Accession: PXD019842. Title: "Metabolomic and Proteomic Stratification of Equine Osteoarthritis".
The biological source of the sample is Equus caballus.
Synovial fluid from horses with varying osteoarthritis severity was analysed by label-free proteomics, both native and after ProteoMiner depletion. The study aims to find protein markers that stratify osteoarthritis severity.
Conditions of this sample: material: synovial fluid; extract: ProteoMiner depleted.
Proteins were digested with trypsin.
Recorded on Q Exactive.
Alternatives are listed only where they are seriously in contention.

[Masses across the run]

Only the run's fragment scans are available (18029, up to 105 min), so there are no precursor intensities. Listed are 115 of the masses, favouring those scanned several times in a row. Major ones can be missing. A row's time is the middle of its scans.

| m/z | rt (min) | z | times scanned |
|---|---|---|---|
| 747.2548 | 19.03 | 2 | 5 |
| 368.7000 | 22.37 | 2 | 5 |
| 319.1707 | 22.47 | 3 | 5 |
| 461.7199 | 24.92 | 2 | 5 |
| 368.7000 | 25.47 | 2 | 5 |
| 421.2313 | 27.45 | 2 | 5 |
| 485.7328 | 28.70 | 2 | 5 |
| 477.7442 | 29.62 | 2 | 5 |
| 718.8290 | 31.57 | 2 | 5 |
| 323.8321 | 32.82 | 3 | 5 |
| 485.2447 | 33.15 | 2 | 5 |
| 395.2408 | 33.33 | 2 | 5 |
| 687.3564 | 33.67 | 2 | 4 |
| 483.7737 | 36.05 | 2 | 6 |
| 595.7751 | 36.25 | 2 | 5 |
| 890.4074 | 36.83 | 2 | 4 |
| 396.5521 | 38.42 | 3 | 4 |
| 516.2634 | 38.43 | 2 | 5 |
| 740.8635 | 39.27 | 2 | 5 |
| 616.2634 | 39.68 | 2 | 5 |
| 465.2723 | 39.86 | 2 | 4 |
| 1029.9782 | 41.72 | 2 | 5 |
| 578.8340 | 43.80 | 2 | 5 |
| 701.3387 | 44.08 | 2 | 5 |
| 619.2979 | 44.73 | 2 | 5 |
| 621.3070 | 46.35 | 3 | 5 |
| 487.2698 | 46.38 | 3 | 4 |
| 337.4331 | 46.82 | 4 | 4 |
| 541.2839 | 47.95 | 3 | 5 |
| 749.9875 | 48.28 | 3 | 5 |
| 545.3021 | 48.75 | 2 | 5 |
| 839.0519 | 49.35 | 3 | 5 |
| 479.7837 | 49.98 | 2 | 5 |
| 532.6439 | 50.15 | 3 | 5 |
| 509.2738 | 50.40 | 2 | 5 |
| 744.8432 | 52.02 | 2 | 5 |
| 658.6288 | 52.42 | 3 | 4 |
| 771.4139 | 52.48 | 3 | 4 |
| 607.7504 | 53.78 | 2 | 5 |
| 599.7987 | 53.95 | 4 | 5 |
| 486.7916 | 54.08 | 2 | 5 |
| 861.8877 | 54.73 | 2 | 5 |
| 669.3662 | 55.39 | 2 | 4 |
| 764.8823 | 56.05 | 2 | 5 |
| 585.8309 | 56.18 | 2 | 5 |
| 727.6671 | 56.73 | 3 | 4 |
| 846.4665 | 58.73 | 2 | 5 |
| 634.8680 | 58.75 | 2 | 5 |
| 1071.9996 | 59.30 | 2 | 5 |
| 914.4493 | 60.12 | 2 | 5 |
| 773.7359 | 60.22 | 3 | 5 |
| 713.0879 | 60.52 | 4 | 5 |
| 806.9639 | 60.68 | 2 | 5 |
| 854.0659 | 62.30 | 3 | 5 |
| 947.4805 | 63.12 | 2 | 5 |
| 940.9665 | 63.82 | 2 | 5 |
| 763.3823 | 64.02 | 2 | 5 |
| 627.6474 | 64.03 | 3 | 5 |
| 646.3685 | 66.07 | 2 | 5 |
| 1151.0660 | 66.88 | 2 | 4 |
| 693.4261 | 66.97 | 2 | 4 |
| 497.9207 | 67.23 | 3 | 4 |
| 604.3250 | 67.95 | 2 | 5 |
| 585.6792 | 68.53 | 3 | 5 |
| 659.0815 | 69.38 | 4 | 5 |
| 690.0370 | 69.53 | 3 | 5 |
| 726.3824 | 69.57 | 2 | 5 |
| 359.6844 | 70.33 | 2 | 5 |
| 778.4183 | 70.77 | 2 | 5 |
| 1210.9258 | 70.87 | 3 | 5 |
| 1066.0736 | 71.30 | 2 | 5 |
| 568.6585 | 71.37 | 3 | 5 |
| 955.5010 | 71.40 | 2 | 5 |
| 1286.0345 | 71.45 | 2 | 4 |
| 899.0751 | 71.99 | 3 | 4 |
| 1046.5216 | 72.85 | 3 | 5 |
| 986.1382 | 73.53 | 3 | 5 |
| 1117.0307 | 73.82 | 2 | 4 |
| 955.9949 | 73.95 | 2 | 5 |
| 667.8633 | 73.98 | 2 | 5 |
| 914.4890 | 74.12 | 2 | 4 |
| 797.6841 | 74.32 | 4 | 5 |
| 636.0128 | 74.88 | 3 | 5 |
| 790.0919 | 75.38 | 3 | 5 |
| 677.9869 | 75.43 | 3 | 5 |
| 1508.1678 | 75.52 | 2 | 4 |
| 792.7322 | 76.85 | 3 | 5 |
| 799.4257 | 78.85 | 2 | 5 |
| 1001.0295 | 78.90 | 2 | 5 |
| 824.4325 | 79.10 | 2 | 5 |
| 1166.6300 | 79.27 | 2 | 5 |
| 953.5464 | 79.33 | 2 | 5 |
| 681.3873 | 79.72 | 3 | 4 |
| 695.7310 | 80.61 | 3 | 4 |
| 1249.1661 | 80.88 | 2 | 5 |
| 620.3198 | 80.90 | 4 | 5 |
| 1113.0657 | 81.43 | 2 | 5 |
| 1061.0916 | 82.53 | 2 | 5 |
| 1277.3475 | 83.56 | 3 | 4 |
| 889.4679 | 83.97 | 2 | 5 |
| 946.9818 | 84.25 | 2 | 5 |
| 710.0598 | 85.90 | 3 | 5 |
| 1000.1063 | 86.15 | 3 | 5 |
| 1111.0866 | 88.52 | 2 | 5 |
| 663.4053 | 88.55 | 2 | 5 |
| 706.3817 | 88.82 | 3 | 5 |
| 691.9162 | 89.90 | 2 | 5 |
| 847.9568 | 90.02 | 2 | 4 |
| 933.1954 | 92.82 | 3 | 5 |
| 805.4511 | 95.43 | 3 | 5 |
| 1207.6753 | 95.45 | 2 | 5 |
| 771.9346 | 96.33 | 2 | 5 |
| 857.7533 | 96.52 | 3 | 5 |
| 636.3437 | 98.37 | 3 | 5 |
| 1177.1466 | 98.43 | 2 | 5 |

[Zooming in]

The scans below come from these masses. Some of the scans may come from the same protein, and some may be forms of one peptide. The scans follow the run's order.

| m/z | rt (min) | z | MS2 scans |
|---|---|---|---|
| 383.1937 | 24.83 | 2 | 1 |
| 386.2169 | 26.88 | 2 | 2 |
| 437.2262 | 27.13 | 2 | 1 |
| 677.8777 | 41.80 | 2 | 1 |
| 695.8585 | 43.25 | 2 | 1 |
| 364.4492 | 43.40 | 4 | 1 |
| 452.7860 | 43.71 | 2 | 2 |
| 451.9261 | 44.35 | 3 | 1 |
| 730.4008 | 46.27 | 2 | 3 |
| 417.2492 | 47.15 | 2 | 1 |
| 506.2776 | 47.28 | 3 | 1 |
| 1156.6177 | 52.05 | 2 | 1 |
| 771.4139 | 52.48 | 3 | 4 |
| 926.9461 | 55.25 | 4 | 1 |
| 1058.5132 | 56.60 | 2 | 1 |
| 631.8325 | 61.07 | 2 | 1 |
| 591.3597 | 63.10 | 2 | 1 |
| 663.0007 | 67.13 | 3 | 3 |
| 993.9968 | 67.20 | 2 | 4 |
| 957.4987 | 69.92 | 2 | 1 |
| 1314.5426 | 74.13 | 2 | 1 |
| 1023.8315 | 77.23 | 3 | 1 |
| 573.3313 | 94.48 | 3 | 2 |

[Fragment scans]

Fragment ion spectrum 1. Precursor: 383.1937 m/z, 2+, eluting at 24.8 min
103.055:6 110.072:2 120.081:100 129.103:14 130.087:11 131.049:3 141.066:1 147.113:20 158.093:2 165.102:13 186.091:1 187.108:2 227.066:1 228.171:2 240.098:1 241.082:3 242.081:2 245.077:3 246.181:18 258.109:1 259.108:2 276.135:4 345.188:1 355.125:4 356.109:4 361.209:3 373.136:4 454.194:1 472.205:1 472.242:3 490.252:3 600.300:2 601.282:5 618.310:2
Plausible peptides:
#1 GFAEDVK (likely)
#2 FGAEDVK (long shot)
Protein: Hexosaminidase D (HEXD, A0A9L0R535), if the peptide is right
Peaks accounted for under the best match:
120.08,imm(F)
129.10,y1-H2O
130.09,y1-NH3
147.11,y1
227.07,int ED-H2O
228.17,y2-H2O
245.08,int ED
246.18,y2
276.14,b3
361.21,y3
472.24,y4-H2O
490.25,y4

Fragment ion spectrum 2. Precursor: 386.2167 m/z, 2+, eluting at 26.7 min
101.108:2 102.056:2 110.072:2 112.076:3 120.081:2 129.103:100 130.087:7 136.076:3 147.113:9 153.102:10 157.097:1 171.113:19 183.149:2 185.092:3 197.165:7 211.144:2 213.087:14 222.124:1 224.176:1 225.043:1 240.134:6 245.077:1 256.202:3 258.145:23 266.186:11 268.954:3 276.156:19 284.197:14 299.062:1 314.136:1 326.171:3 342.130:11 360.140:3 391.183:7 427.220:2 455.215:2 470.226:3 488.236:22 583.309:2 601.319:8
Plausible peptides:
#1 GILEPDK (toss-up)
#2 GLLEPDK (toss-up)
Protein: SLIT and NTRK like family member 5 (SLITRK5, A0A3Q2L413), if the peptide is right
Peaks accounted for under the best match:
101.11,imm(K)
102.06,imm(E)
129.10,y1-H2O
130.09,y1-NH3
147.11,y1
153.10,b2-H2O
171.11,b2
256.20,a3
266.19,b3-H2O
284.20,b3
342.13,int EPD
455.22,int LEPD
470.23,y4-H2O
488.24,y4
583.31,y5-H2O
601.32,y5

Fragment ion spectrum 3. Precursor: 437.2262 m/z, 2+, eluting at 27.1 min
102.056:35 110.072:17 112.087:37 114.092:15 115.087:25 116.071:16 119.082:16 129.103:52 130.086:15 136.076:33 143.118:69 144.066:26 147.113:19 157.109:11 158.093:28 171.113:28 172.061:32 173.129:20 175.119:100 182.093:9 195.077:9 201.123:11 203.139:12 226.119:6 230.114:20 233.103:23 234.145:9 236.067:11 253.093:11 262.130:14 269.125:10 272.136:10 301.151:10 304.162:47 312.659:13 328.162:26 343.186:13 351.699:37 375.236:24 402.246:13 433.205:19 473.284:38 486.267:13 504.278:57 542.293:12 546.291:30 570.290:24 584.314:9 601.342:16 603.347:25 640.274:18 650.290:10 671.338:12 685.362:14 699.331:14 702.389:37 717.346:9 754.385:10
Plausible peptides:
#1 GVNGIEER (very likely)
Protein: a variant or close relative of Dihydropyrimidinase-related protein 2 (DPYSL2, A0A9L0SPS8)
Peaks accounted for:
102.06,imm(E)
112.09,imm(R-NH3)
129.10,a2
157.11,y1-H2O
158.09,y1-NH3
175.12,y1
304.16,y2
328.16,b4
433.21,y3
542.29,a6
546.29,y4
570.29,b6
671.34,a7
699.33,b7

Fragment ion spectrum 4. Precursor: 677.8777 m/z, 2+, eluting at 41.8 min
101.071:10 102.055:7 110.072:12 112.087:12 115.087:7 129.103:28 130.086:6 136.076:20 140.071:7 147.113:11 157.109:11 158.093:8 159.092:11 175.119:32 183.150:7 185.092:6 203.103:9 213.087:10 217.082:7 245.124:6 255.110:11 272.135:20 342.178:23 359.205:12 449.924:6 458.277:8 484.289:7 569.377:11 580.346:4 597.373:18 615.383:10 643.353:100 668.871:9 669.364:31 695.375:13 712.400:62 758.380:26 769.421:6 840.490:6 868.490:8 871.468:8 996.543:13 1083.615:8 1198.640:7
Plausible peptides:
#1 RDVLLN[+0.9840]GVQPSR (near certain)
Protein: Complement C3 (C3, A0A9L0RG95)
Peaks accounted for:
101.07,imm(Q)
112.09,imm(R-NH3)
157.11,y1-H2O
158.09,y1-NH3
175.12,y1
185.09,int PS
245.12,y2-NH3
255.11,b2-NH3
272.14,b2
342.18,y3-NH3
359.21,y3
484.29,b4
569.38,a5
580.35,b5-NH3
597.37,b5
643.35,y6
668.87,prec-H2O^2+
669.36,prec-NH3^2+
695.38,b6-NH3
712.40,b6
758.38,y7
769.42,b7
840.49,a8
868.49,b8
871.47,y8
996.54,b9
1083.62,y10
1198.64,y11

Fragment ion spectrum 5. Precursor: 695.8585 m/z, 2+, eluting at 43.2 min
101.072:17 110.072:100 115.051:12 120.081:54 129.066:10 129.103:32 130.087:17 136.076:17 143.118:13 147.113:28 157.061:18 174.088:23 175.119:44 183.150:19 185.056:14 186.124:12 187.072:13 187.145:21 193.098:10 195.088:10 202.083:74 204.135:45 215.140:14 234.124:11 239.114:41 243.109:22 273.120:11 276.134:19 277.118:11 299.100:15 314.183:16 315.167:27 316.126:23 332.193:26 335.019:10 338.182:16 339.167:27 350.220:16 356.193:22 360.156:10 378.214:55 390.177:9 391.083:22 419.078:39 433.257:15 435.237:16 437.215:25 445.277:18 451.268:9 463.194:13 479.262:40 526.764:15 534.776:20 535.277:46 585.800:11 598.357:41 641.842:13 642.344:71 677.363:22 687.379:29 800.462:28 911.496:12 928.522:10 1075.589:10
Plausible peptides:
#1 NSNFQLNQLQGK (near certain)
Protein: Serotransferrin (TF, P27425)
Peaks accounted for:
101.07,imm(Q)
120.08,imm(F)
129.10,y1-H2O
130.09,y1-NH3
147.11,y1
174.09,a2
185.06,b2-NH3
186.12,y2-H2O
202.08,b2
204.14,y2
299.10,b3-NH3
314.18,y3-H2O
315.17,y3-NH3
316.13,b3
332.19,y3
356.19,int QLN
390.18,int NFQ
445.28,y4
463.19,b4
687.38,y6
800.46,y7
911.50,y8-NH3
928.52,y8
1075.59,y9

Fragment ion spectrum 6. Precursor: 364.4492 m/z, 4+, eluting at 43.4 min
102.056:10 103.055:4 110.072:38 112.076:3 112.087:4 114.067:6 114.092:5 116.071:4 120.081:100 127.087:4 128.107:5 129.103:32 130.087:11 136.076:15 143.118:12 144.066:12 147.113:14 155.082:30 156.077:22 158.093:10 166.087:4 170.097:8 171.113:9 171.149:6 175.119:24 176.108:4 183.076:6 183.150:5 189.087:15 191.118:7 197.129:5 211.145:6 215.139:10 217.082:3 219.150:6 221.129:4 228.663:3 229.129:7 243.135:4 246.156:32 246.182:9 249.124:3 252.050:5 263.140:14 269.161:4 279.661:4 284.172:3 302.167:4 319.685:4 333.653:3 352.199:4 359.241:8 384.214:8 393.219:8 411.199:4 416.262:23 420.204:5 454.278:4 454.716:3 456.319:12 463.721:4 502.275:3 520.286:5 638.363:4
Plausible peptides:
#1 LEHSRDTSLGLAR (near certain)
Protein: a variant or close relative of Complement C3 (C3, A0A9L0RG95)
Peaks accounted for:
102.06,imm(E)
110.07,imm(H)
112.09,imm(R-NH3)
158.09,y1-NH3
175.12,y1
215.14,a2
229.13,y2-NH3
243.14,b2
246.16,y2
352.20,a3
359.24,y3
411.20,b7-H2O^2+
416.26,y4
420.20,b7^2+
454.72,b8-H2O^2+
463.72,b8^2+

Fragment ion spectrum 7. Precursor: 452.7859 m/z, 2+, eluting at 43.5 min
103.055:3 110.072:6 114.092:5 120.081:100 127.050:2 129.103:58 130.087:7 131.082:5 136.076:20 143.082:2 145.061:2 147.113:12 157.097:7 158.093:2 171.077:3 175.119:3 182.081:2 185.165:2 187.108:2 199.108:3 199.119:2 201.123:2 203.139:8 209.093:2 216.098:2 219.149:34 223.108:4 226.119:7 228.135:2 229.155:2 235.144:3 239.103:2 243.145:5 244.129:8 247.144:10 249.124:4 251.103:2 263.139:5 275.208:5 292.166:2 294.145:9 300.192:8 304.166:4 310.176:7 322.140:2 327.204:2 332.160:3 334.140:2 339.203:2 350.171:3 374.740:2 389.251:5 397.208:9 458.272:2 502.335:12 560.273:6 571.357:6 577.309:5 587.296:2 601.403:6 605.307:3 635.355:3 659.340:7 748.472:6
Plausible peptides:
#1 GVFVLNKK (near certain)
Protein: Complement C3 (C3, A0A9L0RG95)
Peaks accounted for:
120.08,imm(F)
129.10,a2
130.09,y1-NH3
147.11,y1
157.10,b2
219.15,int VF-CO
228.14,int LN
243.15,int NK
247.14,int VF
275.21,y2
304.17,b3
327.20,int VLN
374.74,y6^2+
389.25,y3
502.34,y4
601.40,y5
748.47,y6

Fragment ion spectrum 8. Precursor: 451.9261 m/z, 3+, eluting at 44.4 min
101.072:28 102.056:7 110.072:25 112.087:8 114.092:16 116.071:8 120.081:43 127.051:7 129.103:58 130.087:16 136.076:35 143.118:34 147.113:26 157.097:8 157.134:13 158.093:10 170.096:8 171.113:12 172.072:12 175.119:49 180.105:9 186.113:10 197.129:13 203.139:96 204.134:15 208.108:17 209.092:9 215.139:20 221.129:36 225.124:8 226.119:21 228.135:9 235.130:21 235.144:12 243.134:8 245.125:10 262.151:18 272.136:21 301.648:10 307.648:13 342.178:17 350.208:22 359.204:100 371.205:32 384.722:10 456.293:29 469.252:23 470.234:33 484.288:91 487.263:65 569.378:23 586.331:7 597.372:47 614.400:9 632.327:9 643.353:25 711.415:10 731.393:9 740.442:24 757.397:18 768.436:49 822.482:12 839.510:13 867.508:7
Relative to scan 4, this peptide measures about 0.98 Da lighter. Shared peaks include that scan's b2, b4, b5, y1, y3 and y6. Moved by the same mass: scan 4's b6 to 711.42, b7 to 768.44, b8 to 867.51, y7 to 757.40.
Plausible peptides:
#1 RDVLLNGVQPSR (near certain)
Protein: Complement C3 (C3, A0A9L0RG95)
Peaks accounted for:
101.07,imm(Q)
112.09,imm(R-NH3)
129.10,int GV-CO
157.10,int GV
158.09,y1-NH3
172.07,int NG
175.12,y1
180.11,y3^2+
226.12,int QP
228.14,int LN
235.13,y4-H2O^2+
245.13,y2-NH3
262.15,y2
272.14,b2
342.18,y3-NH3
359.20,y3
371.21,b3
384.72,b7^2+
456.29,a4
469.25,y4-H2O
470.23,y4-NH3
484.29,b4
487.26,y4
569.38,a5
586.33,y5
597.37,b5
643.35,y6
711.42,b6
740.44,a7
757.40,y7
768.44,b7
839.51,a8
867.51,b8

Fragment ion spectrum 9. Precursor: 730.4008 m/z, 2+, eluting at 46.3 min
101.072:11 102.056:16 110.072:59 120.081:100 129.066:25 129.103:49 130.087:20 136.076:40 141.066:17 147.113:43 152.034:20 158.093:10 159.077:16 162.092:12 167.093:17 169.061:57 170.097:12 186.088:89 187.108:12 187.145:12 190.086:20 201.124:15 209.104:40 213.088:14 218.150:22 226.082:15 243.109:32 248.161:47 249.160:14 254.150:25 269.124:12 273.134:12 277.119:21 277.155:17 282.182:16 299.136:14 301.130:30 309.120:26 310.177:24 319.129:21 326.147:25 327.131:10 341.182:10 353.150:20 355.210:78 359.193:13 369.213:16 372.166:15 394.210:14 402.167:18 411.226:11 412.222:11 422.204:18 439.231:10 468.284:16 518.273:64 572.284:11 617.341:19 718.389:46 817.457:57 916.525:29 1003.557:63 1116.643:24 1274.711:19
Plausible peptides:
#1 GQGTLSVVTVYHAK (near certain)
Protein: Complement C3 (C3, A0A9L0RG95)
Peaks accounted for:
101.07,imm(Q)
110.07,imm(H)
129.10,y1-H2O
130.09,y1-NH3
136.08,imm(Y)
141.07,int GT-H2O
147.11,y1
158.09,a2
159.08,int GT
169.06,b2-NH3
186.09,b2
187.11,int SV
201.12,y2-NH3
209.10,int HA
218.15,y2
226.08,b3-NH3
243.11,b3
273.13,int YH-CO
301.13,int YH
326.15,b4-H2O
327.13,b4-NH3
355.21,y3
359.19,int GTLS
372.17,int YHA
439.23,b5-H2O
518.27,y4
617.34,y5
718.39,y6
817.46,y7
916.53,y8
1003.56,y9
1116.64,y10
1274.71,y12

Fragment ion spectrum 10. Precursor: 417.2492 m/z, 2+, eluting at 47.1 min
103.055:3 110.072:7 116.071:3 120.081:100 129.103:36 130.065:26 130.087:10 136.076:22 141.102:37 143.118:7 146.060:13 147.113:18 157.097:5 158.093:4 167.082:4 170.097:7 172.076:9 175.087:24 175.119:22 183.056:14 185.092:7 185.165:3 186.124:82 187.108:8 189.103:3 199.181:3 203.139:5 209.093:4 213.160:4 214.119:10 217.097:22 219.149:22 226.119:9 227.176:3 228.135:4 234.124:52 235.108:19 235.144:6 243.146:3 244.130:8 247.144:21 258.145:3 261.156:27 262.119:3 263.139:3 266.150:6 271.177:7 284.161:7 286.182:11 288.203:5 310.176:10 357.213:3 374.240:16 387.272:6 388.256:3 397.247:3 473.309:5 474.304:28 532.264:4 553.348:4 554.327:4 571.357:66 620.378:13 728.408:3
Plausible peptides:
#1 [+57.0215]-GVFVLNK (likely)
Protein: Complement C3 (C3, A0A9L0RG95), if the peptide is right
Peaks accounted for:
120.08,imm(F)
129.10,y1-H2O
130.09,y1-NH3
147.11,y1
186.12,a2
214.12,b2
243.15,y2-H2O
244.13,y2-NH3
261.16,y2
357.21,y3-NH3
374.24,y3
473.31,y4
620.38,y5

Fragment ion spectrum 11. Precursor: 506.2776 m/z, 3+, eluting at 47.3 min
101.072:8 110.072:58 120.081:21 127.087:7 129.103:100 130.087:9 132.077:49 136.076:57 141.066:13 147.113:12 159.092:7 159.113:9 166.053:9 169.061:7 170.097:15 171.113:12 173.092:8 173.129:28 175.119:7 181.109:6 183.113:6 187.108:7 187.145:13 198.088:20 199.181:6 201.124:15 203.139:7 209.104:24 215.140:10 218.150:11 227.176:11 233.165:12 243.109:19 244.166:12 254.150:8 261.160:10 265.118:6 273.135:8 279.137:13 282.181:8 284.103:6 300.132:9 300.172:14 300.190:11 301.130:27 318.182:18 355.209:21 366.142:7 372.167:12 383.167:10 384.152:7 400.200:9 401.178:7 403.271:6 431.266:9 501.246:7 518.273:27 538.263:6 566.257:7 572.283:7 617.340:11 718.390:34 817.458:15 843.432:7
Relative to scan 9, the neutral mass is about 57.02 Da heavier. Shared peaks include that scan's y1, y2, y3, y4, y5, y6 and y7. Moved by the same mass: scan 9's b2 to 243.11, b3 to 300.13.
Plausible peptides:
#1 [+57.0215]-GQGTLSVVTVYHAK (likely)
Protein: Complement C3 (C3, A0A9L0RG95), if the peptide is right
Peaks accounted for:
101.07,imm(Q)
110.07,imm(H)
129.10,y1-H2O
130.09,y1-NH3
136.08,imm(Y)
147.11,y1
201.12,y2-NH3
218.15,y2
243.11,b2
282.18,int LSV-H2O
300.13,b3
300.19,int LSV
355.21,y3
372.17,int YHA
383.17,b4-H2O
384.15,b4-NH3
400.20,int VYH
401.18,b4
501.25,y4-NH3
518.27,y4
617.34,y5
718.39,y6
817.46,y7

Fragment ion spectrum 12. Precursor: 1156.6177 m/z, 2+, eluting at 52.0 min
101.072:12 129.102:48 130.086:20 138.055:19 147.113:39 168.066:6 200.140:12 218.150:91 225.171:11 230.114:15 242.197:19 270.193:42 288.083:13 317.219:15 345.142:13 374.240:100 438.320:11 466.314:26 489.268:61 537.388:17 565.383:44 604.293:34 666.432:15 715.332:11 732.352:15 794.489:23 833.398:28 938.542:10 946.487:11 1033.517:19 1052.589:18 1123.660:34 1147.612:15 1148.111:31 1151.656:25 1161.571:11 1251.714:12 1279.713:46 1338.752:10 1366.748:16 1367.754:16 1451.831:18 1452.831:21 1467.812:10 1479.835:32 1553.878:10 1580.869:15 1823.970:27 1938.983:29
Plausible peptides:
#1 RIPVVTQGSNVQSLTQDDGVAK (near certain)
Protein: Complement C3 (C3, A0A9L0RG95)
Peaks accounted for:
101.07,imm(Q)
129.10,y1-H2O
130.09,y1-NH3
147.11,y1
200.14,y2-H2O
218.15,y2
230.11,int TQ
242.20,a2
270.19,b2
288.08,int DDG
317.22,y3
345.14,int TQD
374.24,y4
438.32,a4
466.31,b4
489.27,y5
537.39,a5
565.38,b5
604.29,y6
666.43,b6
715.33,y7-NH3
732.35,y7
794.49,b7
833.40,y8
938.54,b9
946.49,y9
1033.52,y10
1052.59,b10
1123.66,a11
1147.61,prec-H2O^2+
1148.11,prec-NH3^2+
1151.66,b11
1161.57,y11
1251.71,a12
1279.71,b12
1338.75,a13
1366.75,b13
1367.75,b13 isotope
1451.83,a14
1452.83,a14 isotope
1479.84,b14
1580.87,b15
1823.97,b17
1938.98,b18

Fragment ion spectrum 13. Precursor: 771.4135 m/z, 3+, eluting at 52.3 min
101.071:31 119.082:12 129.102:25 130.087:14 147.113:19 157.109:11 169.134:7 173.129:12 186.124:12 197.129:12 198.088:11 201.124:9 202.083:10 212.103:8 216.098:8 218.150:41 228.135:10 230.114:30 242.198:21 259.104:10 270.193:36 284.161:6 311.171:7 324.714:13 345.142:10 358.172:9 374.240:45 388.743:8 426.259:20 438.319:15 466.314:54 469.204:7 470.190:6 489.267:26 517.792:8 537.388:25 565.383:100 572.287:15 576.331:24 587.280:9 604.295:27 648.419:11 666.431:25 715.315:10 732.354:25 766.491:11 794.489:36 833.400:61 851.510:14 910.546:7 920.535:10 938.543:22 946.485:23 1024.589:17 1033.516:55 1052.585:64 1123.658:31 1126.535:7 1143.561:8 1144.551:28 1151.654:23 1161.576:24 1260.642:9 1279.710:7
Same neutral mass as scan 12, in a different charge state and at about the same time. Recurring here: that scan's y4, y5, y6, y7, y8, y9, y10 and y11.
Plausible peptides:
#1 RIPVVTQGSNVQSLTQDDGVAK (near certain)
Protein: Complement C3 (C3, A0A9L0RG95)
Peaks accounted for:
101.07,imm(Q)
129.10,y1-H2O
130.09,y1-NH3
147.11,y1
169.13,int PV-CO
197.13,int PV
198.09,int QS-H2O
201.12,y2-NH3
202.08,int SN
212.10,int TQ-H2O
216.10,int QS
218.15,y2
228.14,int VQ
230.11,int TQ
242.20,a2
259.10,int GSN
270.19,b2
324.71,b6-H2O^2+
345.14,int TQD
358.17,int GSNV
374.24,y4
388.74,b7-H2O^2+
426.26,b8^2+
438.32,a4
466.31,b4
489.27,y5
517.79,b10-H2O^2+
537.39,a5
565.38,b5
572.29,y11-H2O^2+
576.33,b11^2+
604.30,y6
648.42,b6-H2O
666.43,b6
732.35,y7
766.49,a7
794.49,b7
833.40,y8
851.51,b8
910.55,a9
920.54,b9-H2O
938.54,b9
946.49,y9
1024.59,a10
1033.52,y10
1052.59,b10
1123.66,a11
1143.56,y11-H2O
1144.55,y11-NH3
1151.65,b11
1161.58,y11
1260.64,y12
1279.71,b12

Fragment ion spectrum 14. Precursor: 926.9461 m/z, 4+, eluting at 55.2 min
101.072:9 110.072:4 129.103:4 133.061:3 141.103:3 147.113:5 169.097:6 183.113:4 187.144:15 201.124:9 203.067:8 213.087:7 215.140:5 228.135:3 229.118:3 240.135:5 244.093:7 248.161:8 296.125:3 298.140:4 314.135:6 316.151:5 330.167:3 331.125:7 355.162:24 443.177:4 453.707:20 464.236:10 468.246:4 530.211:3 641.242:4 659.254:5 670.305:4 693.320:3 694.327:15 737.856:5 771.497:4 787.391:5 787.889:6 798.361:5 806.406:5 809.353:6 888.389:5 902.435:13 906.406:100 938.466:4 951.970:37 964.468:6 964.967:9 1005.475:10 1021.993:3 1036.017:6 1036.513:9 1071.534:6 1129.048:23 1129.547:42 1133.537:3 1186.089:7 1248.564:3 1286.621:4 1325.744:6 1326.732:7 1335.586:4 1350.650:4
Plausible peptides:
#1 TLDPEHLGQNGVQREEVPAADLSDQVPDTESETK (near certain)
Protein: Complement C3 (C3, A0A9L0RG95)
Peaks accounted for:
101.07,imm(Q)
110.07,imm(H)
129.10,y1-H2O
141.10,int PA-CO
147.11,y1
169.10,int PA
183.11,int LS-H2O
187.14,a2
201.12,int LS
203.07,int SD
213.09,int DP
215.14,b2
228.14,int VQ
229.12,int LD
240.14,int PAA
244.09,int DQ
248.16,y2
296.13,int PDT-H2O
298.14,int DLS-H2O
314.14,int PDT
316.15,int DLS
330.17,b3
331.13,int SDQ
355.16,int PAAD
443.18,int PDTE
453.71,y8^2+
464.24,y4
468.25,int PAADL
530.21,int PDTES
659.25,int PDTESE
693.32,b6
694.33,y6
806.41,b7
809.35,y7
888.39,y8-H2O
902.44,b16^2+
906.41,y8
951.97,b17^2+
1005.48,y9
1036.02,b19^2+
1036.51,b19^2+ isotope
1071.53,b20^2+
1129.05,b21^2+
1129.55,b21^2+ isotope
1133.54,y10
1248.56,y11
1286.62,b24^2+
1335.59,y12
1350.65,b25^2+

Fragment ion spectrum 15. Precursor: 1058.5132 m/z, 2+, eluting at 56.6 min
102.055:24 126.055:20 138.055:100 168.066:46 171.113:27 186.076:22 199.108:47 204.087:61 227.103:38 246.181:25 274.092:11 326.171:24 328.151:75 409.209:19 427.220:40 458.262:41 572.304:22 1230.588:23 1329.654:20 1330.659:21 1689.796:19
Plausible peptides:
#1 TPEVTC[+57.0215]VVVDVSQ[+0.9840]ENPDVK (likely)
Protein: Immunoglobulin gamma 1 heavy chain constant region (IGHC1, Q95M34), if the peptide is right
Peaks accounted for:
102.06,imm(E)
171.11,a2
199.11,b2
227.10,int PE
246.18,y2
326.17,int PEV
328.15,b3
409.21,b4-H2O
427.22,b4
458.26,y4
572.30,y5
1230.59,y11
1329.65,y12
1330.66,y12 isotope
1689.80,y15

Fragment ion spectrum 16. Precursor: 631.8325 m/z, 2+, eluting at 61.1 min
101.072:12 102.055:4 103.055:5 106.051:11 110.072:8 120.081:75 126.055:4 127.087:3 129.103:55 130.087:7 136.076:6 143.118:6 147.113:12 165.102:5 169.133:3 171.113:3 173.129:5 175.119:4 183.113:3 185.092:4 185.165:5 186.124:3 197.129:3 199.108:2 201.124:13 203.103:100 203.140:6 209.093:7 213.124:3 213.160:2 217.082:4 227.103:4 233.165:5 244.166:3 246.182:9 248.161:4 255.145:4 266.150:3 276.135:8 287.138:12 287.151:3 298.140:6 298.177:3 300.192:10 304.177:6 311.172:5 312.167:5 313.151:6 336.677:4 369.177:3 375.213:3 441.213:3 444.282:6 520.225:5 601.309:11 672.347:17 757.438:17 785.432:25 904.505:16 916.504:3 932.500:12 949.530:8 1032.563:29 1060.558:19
Plausible peptides:
#1 FRAPEALFQPS (near certain)
Protein: a variant or close relative of Actin, cytoplasmic 1 (ACTB, P60708)
Peaks accounted for:
101.07,imm(Q)
102.06,imm(E)
106.05,y1
120.08,imm(F)
185.09,y2-H2O
199.11,int PE-CO
203.10,y2
209.09,int PE-H2O
227.10,int PE
276.14,int FQ
287.15,b2-NH3
298.14,int APE
304.18,b2
313.15,y3-H2O
336.68,b6^2+
369.18,int APEA
375.21,b3
601.31,b5
672.35,b6
757.44,a7
785.43,b7
904.51,a8
932.50,b8
1032.56,a9
1060.56,b9

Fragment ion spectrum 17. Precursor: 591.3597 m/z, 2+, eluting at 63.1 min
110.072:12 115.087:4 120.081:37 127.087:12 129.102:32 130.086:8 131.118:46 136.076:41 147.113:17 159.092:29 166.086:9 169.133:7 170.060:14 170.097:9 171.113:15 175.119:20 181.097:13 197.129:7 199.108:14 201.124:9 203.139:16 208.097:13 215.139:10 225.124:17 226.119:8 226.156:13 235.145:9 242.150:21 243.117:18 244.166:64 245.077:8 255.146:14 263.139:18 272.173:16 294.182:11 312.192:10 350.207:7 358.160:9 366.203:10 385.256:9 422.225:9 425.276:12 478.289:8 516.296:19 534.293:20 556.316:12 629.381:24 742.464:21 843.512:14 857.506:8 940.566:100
Plausible peptides:
#1 IQPTLLMIPR (near certain)
Protein: Serpin family G member 1 (SERPING1, F7CZW9)
Peaks accounted for:
175.12,y1
225.12,b2-NH3
242.15,b2
255.15,y2-NH3
272.17,y2
294.18,int PTL-H2O
312.19,int PTL
385.26,y3
425.28,int PTLL
516.30,y4
556.32,int PTLLM
629.38,y5
742.46,y6
843.51,y7
940.57,y8

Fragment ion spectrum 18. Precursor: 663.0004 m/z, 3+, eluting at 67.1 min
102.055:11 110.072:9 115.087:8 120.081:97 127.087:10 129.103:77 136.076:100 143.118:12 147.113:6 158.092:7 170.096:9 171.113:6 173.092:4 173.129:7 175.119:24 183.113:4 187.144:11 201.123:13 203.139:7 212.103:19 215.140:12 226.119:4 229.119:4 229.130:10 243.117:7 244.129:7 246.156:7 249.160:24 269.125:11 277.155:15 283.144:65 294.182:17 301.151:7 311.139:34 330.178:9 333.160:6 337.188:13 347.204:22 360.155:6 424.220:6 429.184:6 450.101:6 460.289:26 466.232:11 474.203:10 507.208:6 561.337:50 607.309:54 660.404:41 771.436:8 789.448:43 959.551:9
Plausible peptides:
#1 FYYIDDPNGLEVTITAR (near certain)
Protein: Complement C3 (C3, A0A9L0RG95)
Peaks accounted for:
102.06,imm(E)
120.08,imm(F)
136.08,imm(Y)
143.12,int GL-CO
158.09,y1-NH3
171.11,int GL
173.09,int TA
173.13,int VT-CO
175.12,y1
183.11,int VT-H2O
187.14,int TI-CO
201.12,int VT
212.10,int PN
215.14,int TI
229.12,int ID
229.13,y2-NH3
246.16,y2
249.16,int YI-CO
269.13,int PNG
277.16,int YI
283.14,a2
311.14,b2
330.18,y3-NH3
347.20,y3
460.29,y4
474.20,b3
507.21,int YIDD
561.34,y5
660.40,y6
771.44,y7-H2O
789.45,y7
959.55,y9

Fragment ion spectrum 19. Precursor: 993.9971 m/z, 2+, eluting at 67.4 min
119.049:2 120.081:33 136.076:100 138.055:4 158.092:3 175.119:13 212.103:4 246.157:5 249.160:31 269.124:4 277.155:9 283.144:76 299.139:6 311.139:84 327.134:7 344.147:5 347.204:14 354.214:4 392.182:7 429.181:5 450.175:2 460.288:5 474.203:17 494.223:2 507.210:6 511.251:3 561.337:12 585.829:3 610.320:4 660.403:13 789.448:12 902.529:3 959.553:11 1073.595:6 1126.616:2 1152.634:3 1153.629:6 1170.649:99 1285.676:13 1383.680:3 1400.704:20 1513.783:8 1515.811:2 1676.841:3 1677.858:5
The same neutral mass as scan 18, in a different charge state and at about the same time. The peaks in common include that scan's y1, y2, y3, y4, y5, y6, y7 and y9.
Plausible peptides:
#1 FYYIDDPNGLEVTITAR (near certain)
Protein: Complement C3 (C3, A0A9L0RG95)
Peaks accounted for:
120.08,imm(F)
136.08,imm(Y)
158.09,y1-NH3
175.12,y1
212.10,int PN
246.16,y2
249.16,int YI-CO
269.12,int PNG
277.16,int YI
283.14,a2
299.14,int YY-CO
311.14,b2
327.13,int YY
344.15,int IDD
347.20,y3
392.18,int YID
460.29,y4
474.20,b3
507.21,int YIDD
511.25,int PNGLE
561.34,y5
585.83,y11^2+
610.32,int PNGLEV
660.40,y6
789.45,y7
902.53,y8
959.55,y9
1073.60,y10
1152.63,y11-H2O
1153.63,y11-NH3
1170.65,y11
1285.68,y12
1383.68,y13-NH3
1400.70,y13
1513.78,y14
1676.84,y15
1677.86,y15 isotope

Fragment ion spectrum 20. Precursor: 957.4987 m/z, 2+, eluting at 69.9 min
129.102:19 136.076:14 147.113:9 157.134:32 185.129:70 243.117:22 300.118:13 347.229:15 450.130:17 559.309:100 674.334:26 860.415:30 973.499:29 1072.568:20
Plausible peptides:
#1 IAVGSDADLVIWDPDSIK (very likely)
Protein: Dihydropyrimidinase-related protein 2 (DPYSL2, A0A9L0SPS8)
Peaks accounted for:
129.10,y1-H2O
147.11,y1
157.13,a2
185.13,b2
300.12,int PDS
347.23,y3
559.31,y5
674.33,y6
860.42,y7
973.50,y8
1072.57,y9

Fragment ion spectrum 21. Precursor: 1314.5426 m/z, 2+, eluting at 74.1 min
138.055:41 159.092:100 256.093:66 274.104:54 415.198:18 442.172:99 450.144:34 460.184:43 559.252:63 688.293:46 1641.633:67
Plausible peptides:
#1 [+57.0215]-DTWVELWPEADEC[+57.0215]QDEEYEK (toss-up)
Protein: Complement C3 (C3, A0A9L0RG95), if the peptide is right
Peaks accounted for:
159.09,imm(W)
256.09,b2-H2O
274.10,b2
415.20,int WVE
442.17,b3-H2O
460.18,b3
559.25,b4
688.29,b5
1641.63,y13

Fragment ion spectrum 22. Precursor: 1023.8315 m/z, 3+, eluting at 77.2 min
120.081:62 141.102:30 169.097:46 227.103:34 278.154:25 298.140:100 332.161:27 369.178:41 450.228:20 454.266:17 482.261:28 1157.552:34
Plausible peptides:
#1 APEALFQPSFLGMESSGIHETTFNSIMK (toss-up)
Protein: a variant or close relative of Actin, cytoplasmic 1 (ACTB, P60708), if the peptide is right
Peaks accounted for:
120.08,imm(F)
141.10,a2
169.10,b2
227.10,int PE
278.15,y2
298.14,b3
332.16,int PSF
369.18,b4
454.27,a5
482.26,b5

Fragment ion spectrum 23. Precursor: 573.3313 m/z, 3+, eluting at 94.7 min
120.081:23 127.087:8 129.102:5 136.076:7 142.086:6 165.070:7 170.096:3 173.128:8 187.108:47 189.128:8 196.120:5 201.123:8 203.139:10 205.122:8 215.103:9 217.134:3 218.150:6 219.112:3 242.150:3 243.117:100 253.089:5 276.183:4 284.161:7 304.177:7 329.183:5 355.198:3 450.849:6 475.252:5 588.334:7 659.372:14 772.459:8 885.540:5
Plausible peptides:
#1 DVSLTAFVLIALQEAK (very likely)
Protein: Complement C3 (C3, A0A9L0RG95)
Peaks accounted for:
120.08,imm(F)
129.10,y1-H2O
187.11,a2
201.12,y2-NH3
215.10,b2
218.15,y2
329.18,y3-H2O
475.25,y4
588.33,y5
659.37,y6
772.46,y7
885.54,y8

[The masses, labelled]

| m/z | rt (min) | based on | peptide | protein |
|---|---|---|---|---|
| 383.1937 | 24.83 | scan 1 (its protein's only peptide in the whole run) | GFAEDVK (uncertain) | HEXD, if the peptide is right (rests on one peptide) |
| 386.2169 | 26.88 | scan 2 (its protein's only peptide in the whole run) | GILEPDK (only a guess) | SLITRK5, if the peptide is right (rests on one peptide) |
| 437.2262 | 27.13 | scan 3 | GVNGIEER | a variant or close relative of DPYSL2 |
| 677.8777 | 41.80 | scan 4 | RDVLLN[+0.9840]GVQPSR | Complement C3 (A0A9L0RG95) |
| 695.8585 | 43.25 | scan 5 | NSNFQLNQLQGK | TF |
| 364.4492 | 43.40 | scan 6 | LEHSRDTSLGLAR | a variant or close relative of Complement C3 (A0A9L0RG95) |
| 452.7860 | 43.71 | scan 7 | GVFVLNKK | Complement C3 (A0A9L0RG95) |
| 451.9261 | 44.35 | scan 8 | RDVLLNGVQPSR | Complement C3 (A0A9L0RG95) |
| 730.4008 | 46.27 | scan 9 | GQGTLSVVTVYHAK | Complement C3 (A0A9L0RG95) |
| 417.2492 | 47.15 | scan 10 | [+57.0215]-GVFVLNK (uncertain) | Complement C3 (A0A9L0RG95), if the peptide is right |
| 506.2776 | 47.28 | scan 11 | [+57.0215]-GQGTLSVVTVYHAK (uncertain) | Complement C3 (A0A9L0RG95), if the peptide is right |
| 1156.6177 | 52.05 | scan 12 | RIPVVTQGSNVQSLTQDDGVAK | Complement C3 (A0A9L0RG95) |
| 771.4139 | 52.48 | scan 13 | RIPVVTQGSNVQSLTQDDGVAK | Complement C3 (A0A9L0RG95) |
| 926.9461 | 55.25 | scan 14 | TLDPEHLGQNGVQREEVPAADLSDQVPDTESETK | Complement C3 (A0A9L0RG95) |
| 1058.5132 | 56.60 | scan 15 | TPEVTC[+57.0215]VVVDVSQ[+0.9840]ENPDVK (uncertain) | IGHC1, if the peptide is right |
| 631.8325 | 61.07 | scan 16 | FRAPEALFQPS | a variant or close relative of ACTB |
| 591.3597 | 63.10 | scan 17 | IQPTLLMIPR | SERPING1 |
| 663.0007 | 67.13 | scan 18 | FYYIDDPNGLEVTITAR | Complement C3 (A0A9L0RG95) |
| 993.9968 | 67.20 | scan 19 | FYYIDDPNGLEVTITAR | Complement C3 (A0A9L0RG95) |
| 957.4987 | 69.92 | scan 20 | IAVGSDADLVIWDPDSIK | DPYSL2 |
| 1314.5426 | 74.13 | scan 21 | [+57.0215]-DTWVELWPEADEC[+57.0215]QDEEYEK (only a guess) | Complement C3 (A0A9L0RG95), if the peptide is right |
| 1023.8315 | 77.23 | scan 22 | APEALFQPSFLGMESSGIHETTFNSIMK (uncertain) | a variant or close relative of ACTB, if the peptide is right |
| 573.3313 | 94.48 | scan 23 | DVSLTAFVLIALQEAK | Complement C3 (A0A9L0RG95) |

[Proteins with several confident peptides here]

- Scans 3 and 20: 2 peptides of Dihydropyrimidinase-related protein 2 (DPYSL2, A0A9L0SPS8) or of its close relatives.
- Scans 4, 6, 7, 8, 9, 12, 13, 14, 18, 19 and 23: 8 peptides of Complement C3 (C3, A0A9L0RG95) or of its close relatives. Scans 10, 11 and 21 may belong here too.